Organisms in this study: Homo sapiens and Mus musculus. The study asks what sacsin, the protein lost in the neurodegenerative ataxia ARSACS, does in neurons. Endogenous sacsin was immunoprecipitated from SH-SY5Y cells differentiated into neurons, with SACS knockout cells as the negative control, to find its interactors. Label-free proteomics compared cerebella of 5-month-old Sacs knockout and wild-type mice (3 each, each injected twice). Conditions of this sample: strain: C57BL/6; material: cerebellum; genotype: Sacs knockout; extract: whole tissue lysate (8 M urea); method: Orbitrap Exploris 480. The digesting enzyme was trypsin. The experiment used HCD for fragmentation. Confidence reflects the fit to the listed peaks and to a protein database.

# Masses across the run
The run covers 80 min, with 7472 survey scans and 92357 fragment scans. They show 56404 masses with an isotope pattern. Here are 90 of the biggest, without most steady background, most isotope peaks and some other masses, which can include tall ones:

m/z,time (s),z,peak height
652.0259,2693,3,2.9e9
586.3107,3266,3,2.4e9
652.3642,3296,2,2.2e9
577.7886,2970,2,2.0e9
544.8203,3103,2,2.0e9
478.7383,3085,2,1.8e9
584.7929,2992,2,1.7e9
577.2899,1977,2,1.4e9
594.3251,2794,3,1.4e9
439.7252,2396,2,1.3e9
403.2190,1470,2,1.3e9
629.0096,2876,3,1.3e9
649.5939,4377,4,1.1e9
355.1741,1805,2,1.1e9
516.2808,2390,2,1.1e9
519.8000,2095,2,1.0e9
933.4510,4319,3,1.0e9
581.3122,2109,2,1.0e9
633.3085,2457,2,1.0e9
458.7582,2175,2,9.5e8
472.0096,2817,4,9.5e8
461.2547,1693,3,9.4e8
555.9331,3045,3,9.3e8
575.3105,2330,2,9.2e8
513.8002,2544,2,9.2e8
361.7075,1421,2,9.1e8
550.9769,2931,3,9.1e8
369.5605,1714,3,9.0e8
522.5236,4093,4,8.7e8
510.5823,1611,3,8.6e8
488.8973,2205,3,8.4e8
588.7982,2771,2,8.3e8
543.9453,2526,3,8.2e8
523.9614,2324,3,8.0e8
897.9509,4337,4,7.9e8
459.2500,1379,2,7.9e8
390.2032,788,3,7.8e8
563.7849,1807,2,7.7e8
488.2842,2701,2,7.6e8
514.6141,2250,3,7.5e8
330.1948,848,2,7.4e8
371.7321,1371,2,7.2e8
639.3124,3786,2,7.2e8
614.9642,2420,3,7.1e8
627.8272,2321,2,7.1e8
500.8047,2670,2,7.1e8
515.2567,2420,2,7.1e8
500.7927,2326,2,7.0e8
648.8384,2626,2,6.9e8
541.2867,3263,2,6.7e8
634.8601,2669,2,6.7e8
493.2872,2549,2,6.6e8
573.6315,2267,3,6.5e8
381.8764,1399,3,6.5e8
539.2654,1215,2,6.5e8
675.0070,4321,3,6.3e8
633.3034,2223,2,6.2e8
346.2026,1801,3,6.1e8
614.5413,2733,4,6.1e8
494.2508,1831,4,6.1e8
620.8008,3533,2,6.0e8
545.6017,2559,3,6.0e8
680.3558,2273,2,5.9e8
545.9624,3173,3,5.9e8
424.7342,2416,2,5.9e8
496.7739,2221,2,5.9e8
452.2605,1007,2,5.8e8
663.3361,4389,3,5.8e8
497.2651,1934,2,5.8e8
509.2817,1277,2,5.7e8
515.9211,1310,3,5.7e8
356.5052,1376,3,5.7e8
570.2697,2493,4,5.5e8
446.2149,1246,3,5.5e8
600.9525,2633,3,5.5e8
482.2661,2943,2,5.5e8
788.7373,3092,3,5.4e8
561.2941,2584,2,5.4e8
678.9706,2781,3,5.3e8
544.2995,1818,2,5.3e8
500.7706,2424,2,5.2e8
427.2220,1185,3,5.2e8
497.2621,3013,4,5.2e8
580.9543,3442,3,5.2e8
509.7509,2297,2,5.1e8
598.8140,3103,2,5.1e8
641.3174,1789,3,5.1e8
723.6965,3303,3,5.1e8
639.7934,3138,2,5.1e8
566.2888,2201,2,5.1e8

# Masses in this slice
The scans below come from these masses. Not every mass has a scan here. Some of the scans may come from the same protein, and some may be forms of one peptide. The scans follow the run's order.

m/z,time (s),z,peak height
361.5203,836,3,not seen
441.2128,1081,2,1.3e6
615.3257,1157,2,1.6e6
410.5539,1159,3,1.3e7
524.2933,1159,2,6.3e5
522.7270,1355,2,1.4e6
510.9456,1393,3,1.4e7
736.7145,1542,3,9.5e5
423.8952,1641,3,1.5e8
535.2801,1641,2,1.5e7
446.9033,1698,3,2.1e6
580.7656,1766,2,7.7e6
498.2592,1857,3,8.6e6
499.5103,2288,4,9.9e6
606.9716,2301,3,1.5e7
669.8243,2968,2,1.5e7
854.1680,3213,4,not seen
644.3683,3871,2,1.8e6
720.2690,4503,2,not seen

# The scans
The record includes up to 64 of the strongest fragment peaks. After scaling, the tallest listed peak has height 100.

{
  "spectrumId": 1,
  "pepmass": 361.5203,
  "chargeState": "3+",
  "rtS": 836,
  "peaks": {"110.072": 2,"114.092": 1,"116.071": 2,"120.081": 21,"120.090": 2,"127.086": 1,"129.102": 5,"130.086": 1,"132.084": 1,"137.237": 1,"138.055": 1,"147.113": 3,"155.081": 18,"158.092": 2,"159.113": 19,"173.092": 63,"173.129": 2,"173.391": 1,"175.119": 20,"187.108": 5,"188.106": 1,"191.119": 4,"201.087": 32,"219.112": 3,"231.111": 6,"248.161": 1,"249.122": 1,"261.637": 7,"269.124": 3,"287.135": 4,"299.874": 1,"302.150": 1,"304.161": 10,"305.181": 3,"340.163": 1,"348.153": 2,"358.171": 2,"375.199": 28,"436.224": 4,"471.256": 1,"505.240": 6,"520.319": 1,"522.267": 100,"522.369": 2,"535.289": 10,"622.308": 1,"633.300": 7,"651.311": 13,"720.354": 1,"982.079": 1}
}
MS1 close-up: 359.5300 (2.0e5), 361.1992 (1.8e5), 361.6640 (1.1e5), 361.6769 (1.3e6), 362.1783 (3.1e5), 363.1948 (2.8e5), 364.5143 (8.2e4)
Peak annotations:
120.081,F immonium
158.092,y1-NH3
175.119,y1
188.106,b3²⁺
261.637,b4²⁺
358.171,b3-NH3
375.199,b3
505.240,b4-NH3
522.267,b4
633.300,b5-H2O
651.311,b5
Match: KVM[Oxidation]FEWAR (confidence 0.65)
Source protein: NACHT, LRR and PYD domains-containing protein 8 (NLRP8, Q86W28, Homo sapiens), if the peptide is right

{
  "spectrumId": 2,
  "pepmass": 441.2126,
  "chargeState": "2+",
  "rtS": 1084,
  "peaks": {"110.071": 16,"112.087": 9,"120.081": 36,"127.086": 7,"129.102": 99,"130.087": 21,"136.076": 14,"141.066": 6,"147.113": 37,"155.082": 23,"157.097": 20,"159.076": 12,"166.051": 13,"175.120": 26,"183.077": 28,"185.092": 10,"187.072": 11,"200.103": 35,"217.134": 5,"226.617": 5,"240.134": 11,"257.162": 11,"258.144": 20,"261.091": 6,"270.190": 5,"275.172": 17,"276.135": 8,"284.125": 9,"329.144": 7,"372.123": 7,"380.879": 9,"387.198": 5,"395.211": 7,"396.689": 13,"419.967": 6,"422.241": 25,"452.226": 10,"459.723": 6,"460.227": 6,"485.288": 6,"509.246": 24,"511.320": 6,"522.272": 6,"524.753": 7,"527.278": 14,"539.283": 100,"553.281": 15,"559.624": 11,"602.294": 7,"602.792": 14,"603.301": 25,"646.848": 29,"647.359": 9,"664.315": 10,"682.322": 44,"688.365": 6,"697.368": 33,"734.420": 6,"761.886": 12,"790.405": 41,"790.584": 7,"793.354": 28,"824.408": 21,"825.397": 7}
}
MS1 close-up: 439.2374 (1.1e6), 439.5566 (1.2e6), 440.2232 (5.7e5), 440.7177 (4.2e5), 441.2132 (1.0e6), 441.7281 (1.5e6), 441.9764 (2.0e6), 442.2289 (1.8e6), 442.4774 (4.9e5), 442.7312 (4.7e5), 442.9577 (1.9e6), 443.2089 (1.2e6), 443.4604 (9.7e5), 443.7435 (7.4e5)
Peak annotations:
120.081,F immonium
129.102,y1-H2O
130.087,y1-NH3
147.113,y1
183.077,b2-NH3
200.103,b2
257.162,y2-H2O
258.144,y2-NH3
275.172,y2
329.144,b3
396.689,y6-H2O²⁺
422.241,y3
553.281,y4
664.315,y5-H2O
682.322,y5
793.354,y6-NH3
Match: AQEMFQK (confidence 0.99)
Source protein: Voltage-dependent P/Q-type calcium channel subunit alpha-1A (Cacna1a, P97445)

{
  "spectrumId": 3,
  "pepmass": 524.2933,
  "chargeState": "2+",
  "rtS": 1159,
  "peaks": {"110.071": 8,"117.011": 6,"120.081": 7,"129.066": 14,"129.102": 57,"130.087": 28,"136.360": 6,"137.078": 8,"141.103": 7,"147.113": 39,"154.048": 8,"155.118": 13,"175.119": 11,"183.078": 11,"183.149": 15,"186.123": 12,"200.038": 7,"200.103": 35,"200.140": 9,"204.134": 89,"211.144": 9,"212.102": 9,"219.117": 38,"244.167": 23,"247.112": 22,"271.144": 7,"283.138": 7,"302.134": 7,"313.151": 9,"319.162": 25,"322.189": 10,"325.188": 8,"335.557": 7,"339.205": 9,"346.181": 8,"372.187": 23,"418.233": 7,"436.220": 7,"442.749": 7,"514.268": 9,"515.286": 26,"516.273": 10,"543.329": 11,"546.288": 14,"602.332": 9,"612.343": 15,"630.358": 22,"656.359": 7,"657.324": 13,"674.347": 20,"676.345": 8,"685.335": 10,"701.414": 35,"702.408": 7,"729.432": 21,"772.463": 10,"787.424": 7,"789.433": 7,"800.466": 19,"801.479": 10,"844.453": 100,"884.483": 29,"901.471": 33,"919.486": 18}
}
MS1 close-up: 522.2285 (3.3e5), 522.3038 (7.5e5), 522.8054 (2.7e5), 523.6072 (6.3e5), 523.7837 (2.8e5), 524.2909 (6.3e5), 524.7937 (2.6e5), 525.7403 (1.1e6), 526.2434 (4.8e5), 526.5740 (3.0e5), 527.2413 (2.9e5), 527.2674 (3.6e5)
Peak annotations:
129.102,y1-H2O
130.087,y1-NH3
147.113,y1
186.123,y2-H2O
204.134,y2
302.134,y3-NH3
319.162,y3
418.233,y4
515.286,prec-H2O²⁺
543.329,b5
612.343,b6-H2O
630.358,b6
729.432,b7
787.424,y8-NH3
844.453,b8
901.471,b9
Match: RSVSLSVDGK (confidence 0.98)
Source protein: GTP-binding protein Di-Ras1 (Diras1, Q91Z61)
Probably co-isolated: AQATPSQPLQSSQPK/3 at m/z 523.27, with b2 200.103, y2 244.167, b4 372.187, y5 546.288, y6 674.347, y8 884.483

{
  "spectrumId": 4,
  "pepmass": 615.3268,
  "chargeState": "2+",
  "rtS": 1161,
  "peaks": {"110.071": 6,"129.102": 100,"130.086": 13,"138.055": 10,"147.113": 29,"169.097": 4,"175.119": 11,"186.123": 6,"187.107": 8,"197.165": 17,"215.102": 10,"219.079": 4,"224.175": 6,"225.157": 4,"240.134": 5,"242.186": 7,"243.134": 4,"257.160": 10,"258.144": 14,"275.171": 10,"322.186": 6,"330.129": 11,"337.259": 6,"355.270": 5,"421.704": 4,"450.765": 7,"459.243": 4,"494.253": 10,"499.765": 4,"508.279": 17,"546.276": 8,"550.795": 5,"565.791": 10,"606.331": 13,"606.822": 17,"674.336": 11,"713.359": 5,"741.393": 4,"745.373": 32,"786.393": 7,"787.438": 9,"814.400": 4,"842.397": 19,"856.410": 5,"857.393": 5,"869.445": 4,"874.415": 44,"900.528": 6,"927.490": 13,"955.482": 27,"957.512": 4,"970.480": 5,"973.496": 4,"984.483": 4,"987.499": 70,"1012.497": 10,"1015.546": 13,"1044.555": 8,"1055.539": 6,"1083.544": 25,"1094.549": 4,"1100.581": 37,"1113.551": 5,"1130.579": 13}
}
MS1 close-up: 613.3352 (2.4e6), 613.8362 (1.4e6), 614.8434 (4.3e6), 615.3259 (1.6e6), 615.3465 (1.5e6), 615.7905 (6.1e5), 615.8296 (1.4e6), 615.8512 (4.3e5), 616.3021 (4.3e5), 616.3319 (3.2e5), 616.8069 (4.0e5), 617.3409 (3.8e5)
Peak annotations:
129.102,y1-H2O
130.086,y1-NH3
147.113,y1
187.107,a2
215.102,b2
257.160,y2-H2O
258.144,y2-NH3
275.171,y2
330.129,b3
421.704,b7²⁺
450.765,y7²⁺
499.765,y8-NH3²⁺
508.279,y8²⁺
565.791,y9²⁺
606.822,prec-NH3²⁺
713.359,b6
787.438,y6
814.400,a7
842.397,b7
900.528,y7
927.490,a8
955.482,b8
1015.546,y8
1083.544,b9
1113.551,y9-NH3
1130.579,y9
Match: VDDLNREIQK (confidence 0.99)
Source protein: Formin-binding protein 1 (Fnbp1, Q80TY0)

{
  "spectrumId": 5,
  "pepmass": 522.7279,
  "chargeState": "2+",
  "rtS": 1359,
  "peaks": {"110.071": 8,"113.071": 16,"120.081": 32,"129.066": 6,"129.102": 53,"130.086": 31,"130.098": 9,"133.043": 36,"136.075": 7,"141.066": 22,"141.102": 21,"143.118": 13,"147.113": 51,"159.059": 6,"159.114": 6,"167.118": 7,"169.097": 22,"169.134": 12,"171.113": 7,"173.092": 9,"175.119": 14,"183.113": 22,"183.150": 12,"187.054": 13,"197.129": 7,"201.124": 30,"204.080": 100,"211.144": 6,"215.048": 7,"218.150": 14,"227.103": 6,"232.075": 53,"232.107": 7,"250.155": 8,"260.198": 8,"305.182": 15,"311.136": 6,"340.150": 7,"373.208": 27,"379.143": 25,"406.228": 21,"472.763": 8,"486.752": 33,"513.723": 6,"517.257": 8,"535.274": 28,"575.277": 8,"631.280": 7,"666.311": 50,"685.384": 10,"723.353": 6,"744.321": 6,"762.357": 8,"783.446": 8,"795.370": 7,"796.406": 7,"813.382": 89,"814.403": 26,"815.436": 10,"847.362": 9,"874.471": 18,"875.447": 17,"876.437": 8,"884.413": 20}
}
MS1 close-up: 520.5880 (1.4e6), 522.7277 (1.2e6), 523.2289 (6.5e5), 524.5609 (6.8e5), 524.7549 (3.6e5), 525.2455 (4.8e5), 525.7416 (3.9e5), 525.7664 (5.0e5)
Peak annotations:
120.081,F immonium
129.102,y1-H2O
130.086,y1-NH3
133.043,a1
147.113,y1
201.124,y2-NH3
204.080,a2
218.150,y2
232.075,b2
305.182,y3
379.143,b3
406.228,y4
513.723,prec-H2O²⁺
517.257,y5-H2O
535.274,y5
666.311,y6
795.370,y7-H2O
813.382,y7
884.413,y8
Match: C[Carbamidomethyl]AFMETSAK (confidence 0.99)
Source protein: GTP-binding protein Di-Ras1 (Diras1, Q91Z61) (or a close relative)

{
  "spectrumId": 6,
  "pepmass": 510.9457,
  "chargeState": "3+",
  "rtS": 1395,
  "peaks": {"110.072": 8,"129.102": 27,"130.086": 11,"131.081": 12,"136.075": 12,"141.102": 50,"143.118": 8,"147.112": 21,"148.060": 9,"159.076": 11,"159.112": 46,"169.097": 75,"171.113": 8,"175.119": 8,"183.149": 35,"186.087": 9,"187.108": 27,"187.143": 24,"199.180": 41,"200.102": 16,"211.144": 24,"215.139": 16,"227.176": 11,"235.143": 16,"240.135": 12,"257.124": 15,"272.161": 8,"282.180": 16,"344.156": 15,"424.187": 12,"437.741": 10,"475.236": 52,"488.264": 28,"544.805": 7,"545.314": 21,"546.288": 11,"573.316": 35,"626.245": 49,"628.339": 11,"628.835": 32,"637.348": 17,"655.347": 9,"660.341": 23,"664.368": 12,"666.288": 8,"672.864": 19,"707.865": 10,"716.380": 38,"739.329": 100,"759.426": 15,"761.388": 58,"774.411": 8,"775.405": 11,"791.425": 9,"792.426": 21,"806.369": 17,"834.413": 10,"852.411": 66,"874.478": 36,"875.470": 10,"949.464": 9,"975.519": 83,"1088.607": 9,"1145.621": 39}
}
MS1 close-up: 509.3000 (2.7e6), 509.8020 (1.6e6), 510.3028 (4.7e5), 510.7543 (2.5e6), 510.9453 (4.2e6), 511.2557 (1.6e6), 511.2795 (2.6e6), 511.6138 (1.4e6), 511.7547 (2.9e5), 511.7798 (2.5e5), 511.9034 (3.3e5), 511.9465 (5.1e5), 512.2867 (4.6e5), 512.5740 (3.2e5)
Peak annotations:
129.102,y1-H2O
130.086,y1-NH3
131.081,internal SA-CO
143.118,internal GI-CO
147.112,y1
159.076,internal SA
159.112,a2
169.097,b2-H2O
171.113,internal GI
186.087,internal QG
187.108,b2
187.143,internal IT-CO
200.102,internal AQ
215.139,internal IT
240.135,b3-H2O
257.124,internal AQG
272.161,internal GIT
344.156,internal SAQG
437.741,y7²⁺
488.264,y8²⁺
544.805,y9²⁺
545.314,y4
573.316,y10²⁺
628.339,y11-H2O²⁺
628.835,y11-NH3²⁺
637.348,y11²⁺
660.341,y5
672.864,y12²⁺
707.865,y13-NH3²⁺
716.380,y13²⁺
761.388,y6
874.478,y7
975.519,y8
1088.607,y9
1145.621,y10
Match: VSAQGITLTDNQRK (confidence 0.99)
Source protein: Tensin-3 (Tns3, Q5SSZ5) (or a close relative)

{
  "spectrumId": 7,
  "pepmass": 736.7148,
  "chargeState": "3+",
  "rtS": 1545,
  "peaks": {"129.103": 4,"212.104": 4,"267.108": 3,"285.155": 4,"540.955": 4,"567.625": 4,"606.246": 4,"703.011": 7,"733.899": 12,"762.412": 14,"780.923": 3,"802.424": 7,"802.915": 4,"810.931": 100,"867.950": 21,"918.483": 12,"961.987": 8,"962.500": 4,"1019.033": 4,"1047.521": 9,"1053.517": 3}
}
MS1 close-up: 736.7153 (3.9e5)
Peak annotations:
212.104,internal NP
285.155,b3
733.899,y14²⁺
762.412,y15²⁺
802.424,y7
810.931,y16²⁺
867.950,y17²⁺
918.483,y18²⁺
961.987,y19²⁺
1019.033,y20²⁺
1047.521,y21²⁺
Match: IGNSTNPGPALATNPQNAASRR selected as M+1 (confidence 0.90)
Source protein: Voltage-dependent P/Q-type calcium channel subunit alpha-1A (Cacna1a, P97445)

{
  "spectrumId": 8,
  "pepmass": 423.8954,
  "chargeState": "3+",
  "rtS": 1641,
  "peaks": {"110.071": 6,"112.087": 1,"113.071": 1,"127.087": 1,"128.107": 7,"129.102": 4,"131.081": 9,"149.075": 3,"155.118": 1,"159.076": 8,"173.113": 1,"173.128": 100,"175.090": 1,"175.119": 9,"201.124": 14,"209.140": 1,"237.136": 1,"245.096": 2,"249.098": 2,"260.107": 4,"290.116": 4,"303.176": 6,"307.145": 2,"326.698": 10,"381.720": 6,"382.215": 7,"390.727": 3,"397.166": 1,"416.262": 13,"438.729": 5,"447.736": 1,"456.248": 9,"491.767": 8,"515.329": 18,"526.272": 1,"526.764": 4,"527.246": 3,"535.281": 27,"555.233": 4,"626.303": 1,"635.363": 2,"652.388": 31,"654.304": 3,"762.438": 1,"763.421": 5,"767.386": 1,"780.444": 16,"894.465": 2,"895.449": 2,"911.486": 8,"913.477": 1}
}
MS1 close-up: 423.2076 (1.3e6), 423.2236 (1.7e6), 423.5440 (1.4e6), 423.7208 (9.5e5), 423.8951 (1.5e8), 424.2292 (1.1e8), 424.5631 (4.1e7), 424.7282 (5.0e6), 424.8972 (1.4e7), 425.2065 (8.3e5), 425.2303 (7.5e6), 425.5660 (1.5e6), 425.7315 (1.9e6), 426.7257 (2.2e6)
Peak annotations:
110.071,H immonium
112.087,R-NH3 immonium
131.081,internal SA-CO
159.076,internal SA
173.128,a2
175.119,y1
201.124,b2
209.140,internal HV-CO
237.136,internal HV
260.107,internal MQ
290.116,internal SAM
303.176,y2
326.698,y5²⁺
382.215,y6-NH3²⁺
390.727,y6²⁺
397.166,internal MQH
416.262,y3
447.736,y7-NH3²⁺
456.248,y7²⁺
491.767,y8²⁺
515.329,y4
526.272,y9-H2O²⁺
526.764,y9-NH3²⁺
535.281,y9²⁺
635.363,y5-NH3
652.388,y5
763.421,y6-NH3
780.444,y6
894.465,y7-NH3
911.486,y7
Match: TVSAMQHVLQR (confidence 0.99)
Source protein: Pyridoxal kinase (Pdxk, Q8K183)

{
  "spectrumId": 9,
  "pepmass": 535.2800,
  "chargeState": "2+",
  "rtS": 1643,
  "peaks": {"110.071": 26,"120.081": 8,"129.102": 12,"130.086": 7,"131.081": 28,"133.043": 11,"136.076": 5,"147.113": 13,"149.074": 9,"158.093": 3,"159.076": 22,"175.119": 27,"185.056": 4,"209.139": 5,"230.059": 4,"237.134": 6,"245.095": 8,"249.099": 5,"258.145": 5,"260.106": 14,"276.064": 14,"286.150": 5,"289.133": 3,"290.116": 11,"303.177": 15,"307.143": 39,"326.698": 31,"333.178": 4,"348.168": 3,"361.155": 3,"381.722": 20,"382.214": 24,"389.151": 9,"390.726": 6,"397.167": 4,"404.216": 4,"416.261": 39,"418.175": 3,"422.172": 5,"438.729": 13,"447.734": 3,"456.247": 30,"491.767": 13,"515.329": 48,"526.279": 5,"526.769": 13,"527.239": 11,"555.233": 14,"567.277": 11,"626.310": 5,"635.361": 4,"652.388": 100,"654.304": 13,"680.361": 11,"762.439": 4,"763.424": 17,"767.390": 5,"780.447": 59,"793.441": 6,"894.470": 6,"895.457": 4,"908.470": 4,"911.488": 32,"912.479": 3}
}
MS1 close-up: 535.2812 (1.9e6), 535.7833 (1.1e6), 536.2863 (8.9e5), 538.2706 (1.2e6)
Against scan 8, this peptide measures about 200.12 Da lighter. The two peak together, so the shorter may have broken off the longer in the ion source. Shared peaks include scan 8's y4, y5, y5²⁺, y6, y6²⁺, y7, y7²⁺ and y8²⁺.
Peak annotations:
110.071,H immonium
131.081,a2
158.093,y1-NH3
159.076,b2
175.119,y1
209.139,internal HV-CO
237.134,internal HV
260.106,internal MQ
286.150,y2-NH3
290.116,b3
303.177,y2
326.698,y5²⁺
382.214,y6-NH3²⁺
390.726,y6²⁺
397.167,internal MQH
416.261,y3
418.175,b4
447.734,y7-NH3²⁺
456.247,y7²⁺
491.767,y8²⁺
515.329,y4
526.279,prec-H2O²⁺
526.769,prec-NH3²⁺
527.239,a5
555.233,b5
626.310,a6
635.361,y5-NH3
652.388,y5
654.304,b6
763.424,y6-NH3
767.390,b7
780.447,y6
911.488,y7
Match: SAMQHVLQR (confidence 0.99)
Source protein: Pyridoxal kinase (Pdxk, Q8K183)

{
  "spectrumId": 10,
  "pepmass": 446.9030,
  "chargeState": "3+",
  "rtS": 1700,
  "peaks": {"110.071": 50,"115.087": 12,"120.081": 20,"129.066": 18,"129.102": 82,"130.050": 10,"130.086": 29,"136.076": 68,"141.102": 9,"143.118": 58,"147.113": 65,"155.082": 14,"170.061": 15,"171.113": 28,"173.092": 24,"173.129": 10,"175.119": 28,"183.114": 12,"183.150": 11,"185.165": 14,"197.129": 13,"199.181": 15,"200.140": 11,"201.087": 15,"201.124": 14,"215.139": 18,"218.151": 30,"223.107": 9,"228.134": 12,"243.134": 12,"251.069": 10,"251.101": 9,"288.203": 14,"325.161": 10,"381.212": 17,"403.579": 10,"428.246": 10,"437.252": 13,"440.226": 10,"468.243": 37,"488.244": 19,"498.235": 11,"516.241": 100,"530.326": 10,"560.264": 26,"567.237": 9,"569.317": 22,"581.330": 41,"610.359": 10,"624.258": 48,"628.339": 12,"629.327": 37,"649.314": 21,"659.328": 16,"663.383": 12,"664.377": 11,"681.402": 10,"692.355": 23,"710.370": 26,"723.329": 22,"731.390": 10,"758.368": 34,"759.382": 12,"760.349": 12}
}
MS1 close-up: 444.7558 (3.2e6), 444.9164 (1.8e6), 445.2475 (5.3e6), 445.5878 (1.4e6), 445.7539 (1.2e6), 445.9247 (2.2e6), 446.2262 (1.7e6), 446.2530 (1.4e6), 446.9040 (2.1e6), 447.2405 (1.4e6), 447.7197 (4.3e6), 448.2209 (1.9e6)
Peak annotations:
129.102,y1-H2O
130.086,y1-NH3
136.076,Y immonium
147.113,y1
200.140,y2-H2O
201.124,y2-NH3
218.151,y2
381.212,y3
468.243,y4
488.244,a4
498.235,b4-H2O
516.241,b4
581.330,y5
629.327,b5
692.355,y6-H2O
710.370,y6
758.368,b6
Match: ERTEIELSYAK (confidence 0.99)
Source protein: Formin-binding protein 1 (Fnbp1, Q80TY0)

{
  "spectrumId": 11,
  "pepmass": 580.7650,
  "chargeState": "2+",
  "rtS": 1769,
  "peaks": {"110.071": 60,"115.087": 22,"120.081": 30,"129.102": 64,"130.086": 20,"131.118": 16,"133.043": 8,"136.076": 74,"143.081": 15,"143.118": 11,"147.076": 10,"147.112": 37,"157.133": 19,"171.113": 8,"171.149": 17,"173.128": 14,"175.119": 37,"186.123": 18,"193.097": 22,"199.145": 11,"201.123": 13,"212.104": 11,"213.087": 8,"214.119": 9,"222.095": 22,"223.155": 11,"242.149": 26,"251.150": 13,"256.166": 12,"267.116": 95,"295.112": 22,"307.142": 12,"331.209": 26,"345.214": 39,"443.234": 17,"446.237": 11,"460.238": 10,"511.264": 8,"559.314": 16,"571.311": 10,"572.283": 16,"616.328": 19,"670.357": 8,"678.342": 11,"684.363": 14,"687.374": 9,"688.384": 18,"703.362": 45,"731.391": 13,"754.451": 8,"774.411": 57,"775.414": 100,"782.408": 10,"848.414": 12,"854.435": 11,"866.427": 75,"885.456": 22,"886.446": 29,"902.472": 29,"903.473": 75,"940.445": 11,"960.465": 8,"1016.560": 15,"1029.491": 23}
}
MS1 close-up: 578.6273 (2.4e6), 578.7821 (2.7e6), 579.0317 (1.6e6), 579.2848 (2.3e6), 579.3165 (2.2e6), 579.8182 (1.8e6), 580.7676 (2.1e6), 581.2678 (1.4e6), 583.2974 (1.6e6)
Peak annotations:
129.102,y1-H2O
130.086,y1-NH3
136.076,Y immonium
147.112,y1
267.116,a2
295.112,b2
345.214,y3
460.238,y4
559.314,y5
616.328,y6
703.362,y7
848.414,y8-H2O
866.427,y8
1029.491,y9
Match: MYYSGVDPTK (confidence 0.99)
Source protein: Ceruloplasmin (Cp, Q61147)

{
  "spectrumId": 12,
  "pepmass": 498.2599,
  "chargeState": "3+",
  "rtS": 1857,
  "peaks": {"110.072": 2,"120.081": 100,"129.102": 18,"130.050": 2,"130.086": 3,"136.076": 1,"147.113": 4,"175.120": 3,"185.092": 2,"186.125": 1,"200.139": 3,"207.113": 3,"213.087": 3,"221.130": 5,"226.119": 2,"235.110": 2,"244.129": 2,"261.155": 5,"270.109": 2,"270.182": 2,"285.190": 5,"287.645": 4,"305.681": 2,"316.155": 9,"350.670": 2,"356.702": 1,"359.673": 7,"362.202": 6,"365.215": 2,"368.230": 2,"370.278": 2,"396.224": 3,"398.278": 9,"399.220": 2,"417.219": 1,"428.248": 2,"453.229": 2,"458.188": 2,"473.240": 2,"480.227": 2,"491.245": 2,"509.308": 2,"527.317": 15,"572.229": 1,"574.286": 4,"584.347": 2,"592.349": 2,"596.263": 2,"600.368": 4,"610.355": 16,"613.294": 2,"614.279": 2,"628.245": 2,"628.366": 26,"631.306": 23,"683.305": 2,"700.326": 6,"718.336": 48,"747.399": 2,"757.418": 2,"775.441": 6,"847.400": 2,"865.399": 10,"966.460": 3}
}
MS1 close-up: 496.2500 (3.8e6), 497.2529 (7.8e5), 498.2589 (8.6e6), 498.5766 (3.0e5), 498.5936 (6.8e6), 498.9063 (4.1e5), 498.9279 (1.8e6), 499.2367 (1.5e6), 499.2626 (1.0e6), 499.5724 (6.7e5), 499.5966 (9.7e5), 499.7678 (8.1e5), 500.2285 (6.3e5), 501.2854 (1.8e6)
Peak annotations:
120.081,F immonium
129.102,y1-H2O
130.086,y1-NH3
147.113,y1
185.092,internal T[Dehydrated]E-CO
186.125,b2
213.087,internal T[Dehydrated]E
244.129,y2-NH3
261.155,y2
270.109,internal GT[Dehydrated]E
270.182,internal GVL
285.190,b3
287.645,y5²⁺
305.681,b6-H2O²⁺
316.155,y6²⁺
350.670,y7-H2O²⁺
359.673,y7²⁺
362.202,y3
370.278,a4
398.278,b4
473.240,y4-H2O
491.245,y4
509.308,b5-H2O
527.317,b5
574.286,y5
600.368,a6
610.355,b6-H2O
613.294,y6-H2O
614.279,y6-NH3
628.366,b6
631.306,y6
700.326,y7-H2O
718.336,y7
757.418,b7-H2O
775.441,b7
847.400,y8-H2O
865.399,y8
966.460,y9
Match: KGVLETFSGT[Dehydrated]ETNK (confidence 0.85)
Source protein: GTP:AMP phosphotransferase AK3, mitochondrial (Ak3, Q9WTP7)

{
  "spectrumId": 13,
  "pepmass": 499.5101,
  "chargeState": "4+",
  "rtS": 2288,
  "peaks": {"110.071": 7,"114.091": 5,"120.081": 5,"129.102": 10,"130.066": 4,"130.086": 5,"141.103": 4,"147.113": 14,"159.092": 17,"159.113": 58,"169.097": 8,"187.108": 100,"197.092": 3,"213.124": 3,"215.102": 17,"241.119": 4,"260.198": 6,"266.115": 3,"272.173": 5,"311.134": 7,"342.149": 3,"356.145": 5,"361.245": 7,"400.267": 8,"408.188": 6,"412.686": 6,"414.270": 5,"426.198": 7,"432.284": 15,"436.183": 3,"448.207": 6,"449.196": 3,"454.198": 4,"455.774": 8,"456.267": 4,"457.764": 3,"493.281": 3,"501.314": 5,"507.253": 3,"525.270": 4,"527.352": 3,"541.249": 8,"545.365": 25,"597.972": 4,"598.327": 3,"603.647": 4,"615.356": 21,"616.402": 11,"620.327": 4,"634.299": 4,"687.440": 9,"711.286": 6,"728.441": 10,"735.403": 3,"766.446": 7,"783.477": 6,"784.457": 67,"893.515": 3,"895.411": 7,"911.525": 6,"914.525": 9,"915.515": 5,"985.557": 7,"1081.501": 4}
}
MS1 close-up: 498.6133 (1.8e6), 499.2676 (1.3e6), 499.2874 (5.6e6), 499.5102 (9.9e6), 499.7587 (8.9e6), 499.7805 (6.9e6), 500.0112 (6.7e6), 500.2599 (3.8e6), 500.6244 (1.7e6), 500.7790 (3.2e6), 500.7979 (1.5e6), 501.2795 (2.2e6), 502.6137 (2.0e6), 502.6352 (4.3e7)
Peak annotations:
110.071,H immonium
120.081,F immonium
129.102,y1-H2O
130.086,y1-NH3
147.113,y1
159.092,W immonium
159.113,a2
169.097,b2-H2O
187.108,b2
215.102,internal VD
400.267,y3
449.196,b8²⁺
457.764,y7²⁺
493.281,y8²⁺
501.314,y4
598.327,y5-NH3
603.647,y15³⁺
615.356,y5
634.299,b11²⁺
728.441,y6
735.403,y12²⁺
914.525,y7
985.557,y8
1081.501,b10
Match: SVDSHFSHLAWINTPRK (confidence 0.99)
Source protein: Thioredoxin-dependent peroxide reductase, mitochondrial (Prdx3, P20108)

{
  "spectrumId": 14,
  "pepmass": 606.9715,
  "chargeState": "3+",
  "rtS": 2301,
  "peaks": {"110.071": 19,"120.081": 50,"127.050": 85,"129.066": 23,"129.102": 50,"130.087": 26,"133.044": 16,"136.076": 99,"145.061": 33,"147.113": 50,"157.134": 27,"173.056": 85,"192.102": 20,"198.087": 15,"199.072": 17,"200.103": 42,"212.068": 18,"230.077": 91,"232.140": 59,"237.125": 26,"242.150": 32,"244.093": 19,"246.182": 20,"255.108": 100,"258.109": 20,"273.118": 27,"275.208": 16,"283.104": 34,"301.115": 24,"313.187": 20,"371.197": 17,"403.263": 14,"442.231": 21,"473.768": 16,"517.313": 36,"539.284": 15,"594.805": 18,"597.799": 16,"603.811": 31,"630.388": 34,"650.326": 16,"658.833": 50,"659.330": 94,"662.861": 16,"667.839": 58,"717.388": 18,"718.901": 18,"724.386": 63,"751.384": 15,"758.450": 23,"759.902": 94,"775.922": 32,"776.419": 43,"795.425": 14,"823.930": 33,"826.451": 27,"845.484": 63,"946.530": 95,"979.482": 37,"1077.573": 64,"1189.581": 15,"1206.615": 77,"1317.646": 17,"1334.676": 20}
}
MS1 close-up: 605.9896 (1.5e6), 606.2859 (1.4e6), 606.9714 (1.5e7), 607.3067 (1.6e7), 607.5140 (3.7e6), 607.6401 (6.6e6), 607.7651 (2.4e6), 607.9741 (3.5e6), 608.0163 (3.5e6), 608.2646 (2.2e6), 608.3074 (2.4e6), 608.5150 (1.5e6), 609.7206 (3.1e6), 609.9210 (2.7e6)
Peak annotations:
129.066,internal GA
129.102,y1-H2O
130.087,y1-NH3
145.061,a2
147.113,y1
173.056,b2
200.103,internal GAA
212.068,b3-H2O
230.077,b3
242.150,internal LQ
244.093,internal DGA
258.109,internal QE
273.118,a4
275.208,y2
283.104,b4-H2O
301.115,b4
313.187,internal ALQ
403.263,y3
442.231,internal ALQE
473.768,y8²⁺
517.313,y4
539.284,y9²⁺
594.805,y10-H2O²⁺
603.811,y10²⁺
630.388,y5
658.833,y11-H2O²⁺
659.330,y11-NH3²⁺
667.839,y11²⁺
724.386,y12²⁺
751.384,y13-NH3²⁺
758.450,y6
759.902,y13²⁺
795.425,y14²⁺
823.930,y15²⁺
845.484,y7
946.530,y8
1077.573,y9
1189.581,y10-NH3
1206.615,y10
1317.646,y11-NH3
1334.676,y11
Match: GDGAALQEMTSQINQKK (confidence 0.99)
Source protein: Pre-rRNA-processing protein TSR2 homolog (Tsr2, Q8C8T8)

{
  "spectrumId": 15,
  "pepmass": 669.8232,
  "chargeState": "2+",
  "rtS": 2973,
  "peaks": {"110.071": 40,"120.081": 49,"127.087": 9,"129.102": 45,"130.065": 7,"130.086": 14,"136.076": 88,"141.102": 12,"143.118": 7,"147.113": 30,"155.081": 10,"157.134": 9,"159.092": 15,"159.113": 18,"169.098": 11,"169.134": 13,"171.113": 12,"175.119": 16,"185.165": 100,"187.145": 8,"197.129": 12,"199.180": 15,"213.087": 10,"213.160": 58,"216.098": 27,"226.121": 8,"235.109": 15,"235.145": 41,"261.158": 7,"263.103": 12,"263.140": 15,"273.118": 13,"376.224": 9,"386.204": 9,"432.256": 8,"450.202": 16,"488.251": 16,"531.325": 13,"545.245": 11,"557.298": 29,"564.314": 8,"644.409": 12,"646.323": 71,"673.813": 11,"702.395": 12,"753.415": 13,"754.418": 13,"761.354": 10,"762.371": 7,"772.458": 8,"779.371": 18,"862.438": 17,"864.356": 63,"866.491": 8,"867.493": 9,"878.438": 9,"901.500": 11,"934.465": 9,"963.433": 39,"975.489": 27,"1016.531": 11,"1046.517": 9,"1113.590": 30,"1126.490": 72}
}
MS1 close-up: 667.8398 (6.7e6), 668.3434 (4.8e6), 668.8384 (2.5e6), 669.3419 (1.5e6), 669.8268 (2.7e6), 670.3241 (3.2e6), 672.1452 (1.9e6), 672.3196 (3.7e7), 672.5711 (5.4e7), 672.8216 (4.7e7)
Peak annotations:
129.102,y1-H2O
130.086,y1-NH3
136.076,Y immonium
147.113,y1
169.134,internal PV-CO
185.165,a2
197.129,internal PV
213.087,internal DP
213.160,b2
235.145,internal VY-CO
263.140,internal VY
376.224,b3
450.202,y4
646.323,y6
761.354,y7
864.356,y8
963.433,y9
1126.490,y10
Match: LVYVCDPVMGDK (confidence 0.99)
Source protein: Pyridoxal kinase (Pdxk, Q8K183)

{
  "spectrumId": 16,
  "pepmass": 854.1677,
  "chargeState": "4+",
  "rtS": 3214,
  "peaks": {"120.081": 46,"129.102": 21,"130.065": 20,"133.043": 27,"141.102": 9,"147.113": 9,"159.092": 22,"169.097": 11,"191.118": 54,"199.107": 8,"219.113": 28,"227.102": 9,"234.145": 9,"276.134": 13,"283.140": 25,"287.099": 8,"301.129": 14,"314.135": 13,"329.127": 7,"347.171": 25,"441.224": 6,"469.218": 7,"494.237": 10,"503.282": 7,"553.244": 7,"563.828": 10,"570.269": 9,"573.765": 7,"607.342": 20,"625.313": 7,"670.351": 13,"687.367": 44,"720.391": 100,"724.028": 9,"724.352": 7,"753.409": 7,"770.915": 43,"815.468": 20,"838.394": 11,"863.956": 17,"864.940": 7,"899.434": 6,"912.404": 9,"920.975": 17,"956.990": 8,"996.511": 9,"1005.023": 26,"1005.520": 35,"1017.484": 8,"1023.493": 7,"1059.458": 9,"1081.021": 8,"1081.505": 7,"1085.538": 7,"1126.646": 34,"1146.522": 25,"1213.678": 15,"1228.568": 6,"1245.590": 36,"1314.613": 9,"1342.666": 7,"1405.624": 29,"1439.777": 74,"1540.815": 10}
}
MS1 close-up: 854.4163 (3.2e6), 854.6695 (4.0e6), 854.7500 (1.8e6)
Peak annotations:
120.081,F immonium
129.102,y1-H2O
133.043,C(cam) immonium
141.102,internal PA-CO
147.113,y1
159.092,W immonium
169.097,internal PA
191.118,a2
199.107,internal TP
219.113,b2
227.102,internal PE
234.145,y2
276.134,internal FQ
283.140,internal PAN
301.129,internal NW
314.135,internal PES
329.127,internal C[Carbamidomethyl]PA
347.171,b3
469.218,internal PANW
494.237,b4
503.282,y5
563.828,y11²⁺
570.269,internal PANWT
573.765,b10²⁺
607.342,y12²⁺
670.351,y19³⁺
687.367,y7
720.391,y14²⁺
770.915,y15²⁺
815.468,y8
863.956,y16²⁺
920.975,y17²⁺
996.511,y19-NH3²⁺
1005.023,y19²⁺
1005.520,y19²⁺ isotope
1017.484,b9
1126.646,y11
1146.522,b10
1213.678,y12
1228.568,b11-NH3
1245.590,b11
1405.624,b12
1439.777,y14
1540.815,y15
Match: AFQFVETHGEVC[Carbamidomethyl]PANWTPESPTIKPSPTASK (confidence 0.99)
Source protein: Thioredoxin-dependent peroxide reductase, mitochondrial (Prdx3, P20108)

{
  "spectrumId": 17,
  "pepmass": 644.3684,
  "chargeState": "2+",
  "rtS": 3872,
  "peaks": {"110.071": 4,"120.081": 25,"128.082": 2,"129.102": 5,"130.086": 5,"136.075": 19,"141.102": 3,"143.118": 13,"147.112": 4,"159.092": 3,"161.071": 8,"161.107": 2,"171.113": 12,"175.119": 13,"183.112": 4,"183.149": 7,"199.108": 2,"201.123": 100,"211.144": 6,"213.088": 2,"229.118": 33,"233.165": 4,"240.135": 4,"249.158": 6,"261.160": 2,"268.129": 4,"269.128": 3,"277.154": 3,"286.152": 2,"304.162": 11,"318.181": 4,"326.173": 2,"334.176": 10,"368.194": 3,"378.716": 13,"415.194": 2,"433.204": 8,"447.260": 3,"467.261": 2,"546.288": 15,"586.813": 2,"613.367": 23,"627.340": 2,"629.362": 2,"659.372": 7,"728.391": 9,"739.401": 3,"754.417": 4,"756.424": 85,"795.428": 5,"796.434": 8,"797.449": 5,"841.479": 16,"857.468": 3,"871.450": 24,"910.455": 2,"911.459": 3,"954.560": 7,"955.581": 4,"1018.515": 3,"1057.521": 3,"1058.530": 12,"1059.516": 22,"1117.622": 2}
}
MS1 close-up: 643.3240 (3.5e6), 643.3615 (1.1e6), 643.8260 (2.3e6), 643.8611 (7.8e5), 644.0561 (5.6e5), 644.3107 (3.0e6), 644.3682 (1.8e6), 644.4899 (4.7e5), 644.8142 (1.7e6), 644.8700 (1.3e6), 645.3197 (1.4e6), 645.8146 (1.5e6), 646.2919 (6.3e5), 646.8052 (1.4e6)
Peak annotations: nothing assigned
Match: no confident match

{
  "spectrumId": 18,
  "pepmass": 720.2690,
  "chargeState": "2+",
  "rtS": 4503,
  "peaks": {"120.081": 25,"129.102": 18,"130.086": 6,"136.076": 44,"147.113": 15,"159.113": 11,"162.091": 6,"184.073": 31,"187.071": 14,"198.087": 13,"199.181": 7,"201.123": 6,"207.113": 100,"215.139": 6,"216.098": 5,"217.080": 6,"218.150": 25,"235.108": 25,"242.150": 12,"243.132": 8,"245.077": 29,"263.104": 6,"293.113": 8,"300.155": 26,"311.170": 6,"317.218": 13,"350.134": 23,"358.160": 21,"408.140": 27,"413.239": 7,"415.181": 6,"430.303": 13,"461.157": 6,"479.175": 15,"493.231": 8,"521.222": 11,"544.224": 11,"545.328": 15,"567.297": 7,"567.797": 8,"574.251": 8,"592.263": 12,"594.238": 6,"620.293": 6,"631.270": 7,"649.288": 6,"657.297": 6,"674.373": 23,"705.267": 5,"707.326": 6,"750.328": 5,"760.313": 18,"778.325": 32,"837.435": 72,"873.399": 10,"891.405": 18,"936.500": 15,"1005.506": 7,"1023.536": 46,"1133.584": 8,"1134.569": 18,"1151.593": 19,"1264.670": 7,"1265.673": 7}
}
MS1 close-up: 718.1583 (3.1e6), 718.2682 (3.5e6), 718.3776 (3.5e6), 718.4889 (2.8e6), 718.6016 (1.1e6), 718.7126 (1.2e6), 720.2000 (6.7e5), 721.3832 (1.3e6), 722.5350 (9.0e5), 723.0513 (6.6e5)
Peak annotations: nothing assigned
Match: unassigned

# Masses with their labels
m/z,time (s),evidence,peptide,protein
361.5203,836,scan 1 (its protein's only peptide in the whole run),KVM[Oxidation]FEWAR (uncertain),"NLRP8, if the peptide is right (rests on one peptide)"
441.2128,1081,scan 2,AQEMFQK,Cacna1a
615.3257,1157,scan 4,VDDLNREIQK,Fnbp1
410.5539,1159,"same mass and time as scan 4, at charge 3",VDDLNREIQK,Fnbp1
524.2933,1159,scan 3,RSVSLSVDGK,Diras1
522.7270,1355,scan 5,C[Carbamidomethyl]AFMETSAK,Diras1 (or a close relative)
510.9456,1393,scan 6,VSAQGITLTDNQRK,Tns3 (or a close relative)
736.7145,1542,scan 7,IGNSTNPGPALATNPQNAASRR selected as M+1,Cacna1a
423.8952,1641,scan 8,TVSAMQHVLQR,Pdxk
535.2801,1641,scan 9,SAMQHVLQR,Pdxk
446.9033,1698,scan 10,ERTEIELSYAK,Fnbp1
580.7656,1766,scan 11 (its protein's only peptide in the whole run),MYYSGVDPTK,Cp (rests on one peptide)
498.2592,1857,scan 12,KGVLETFSGT[Dehydrated]ETNK,Ak3
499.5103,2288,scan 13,SVDSHFSHLAWINTPRK,Prdx3
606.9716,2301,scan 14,GDGAALQEMTSQINQKK,Tsr2
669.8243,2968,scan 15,LVYVCDPVMGDK,Pdxk
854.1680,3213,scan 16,AFQFVETHGEVC[Carbamidomethyl]PANWTPESPTIKPSPTASK,Prdx3
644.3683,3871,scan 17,unassigned,-
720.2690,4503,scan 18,unassigned,-

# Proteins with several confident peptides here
- Scans 2 and 7: 2 peptides of Voltage-dependent P/Q-type calcium channel subunit alpha-1A (Cacna1a, P97445). These scans cover residues 1055-1076 and 1987-1993 of its 2368 residues.
- Scans 3 and 5: 2 peptides of GTP-binding protein Di-Ras1 (Diras1, Q91Z61). These scans cover residues 144-152 and 171-180 of its 198 residues. 1 of the peptides could also come from a close relative.
- Scans 4 and 10: 2 peptides of Formin-binding protein 1 (Fnbp1, Q80TY0). These scans cover residues 34-44 and 417-426 of its 616 residues.
- Scans 8, 9 and 15: 3 peptides of Pyridoxal kinase (Pdxk, Q8K183). These scans cover residues 108-119 and 259-269 of its 312 residues.
- Scans 13 and 16: 2 peptides of Thioredoxin-dependent peroxide reductase, mitochondrial (Prdx3, P20108). These scans cover residues 134-150 and 219-249 of its 257 residues.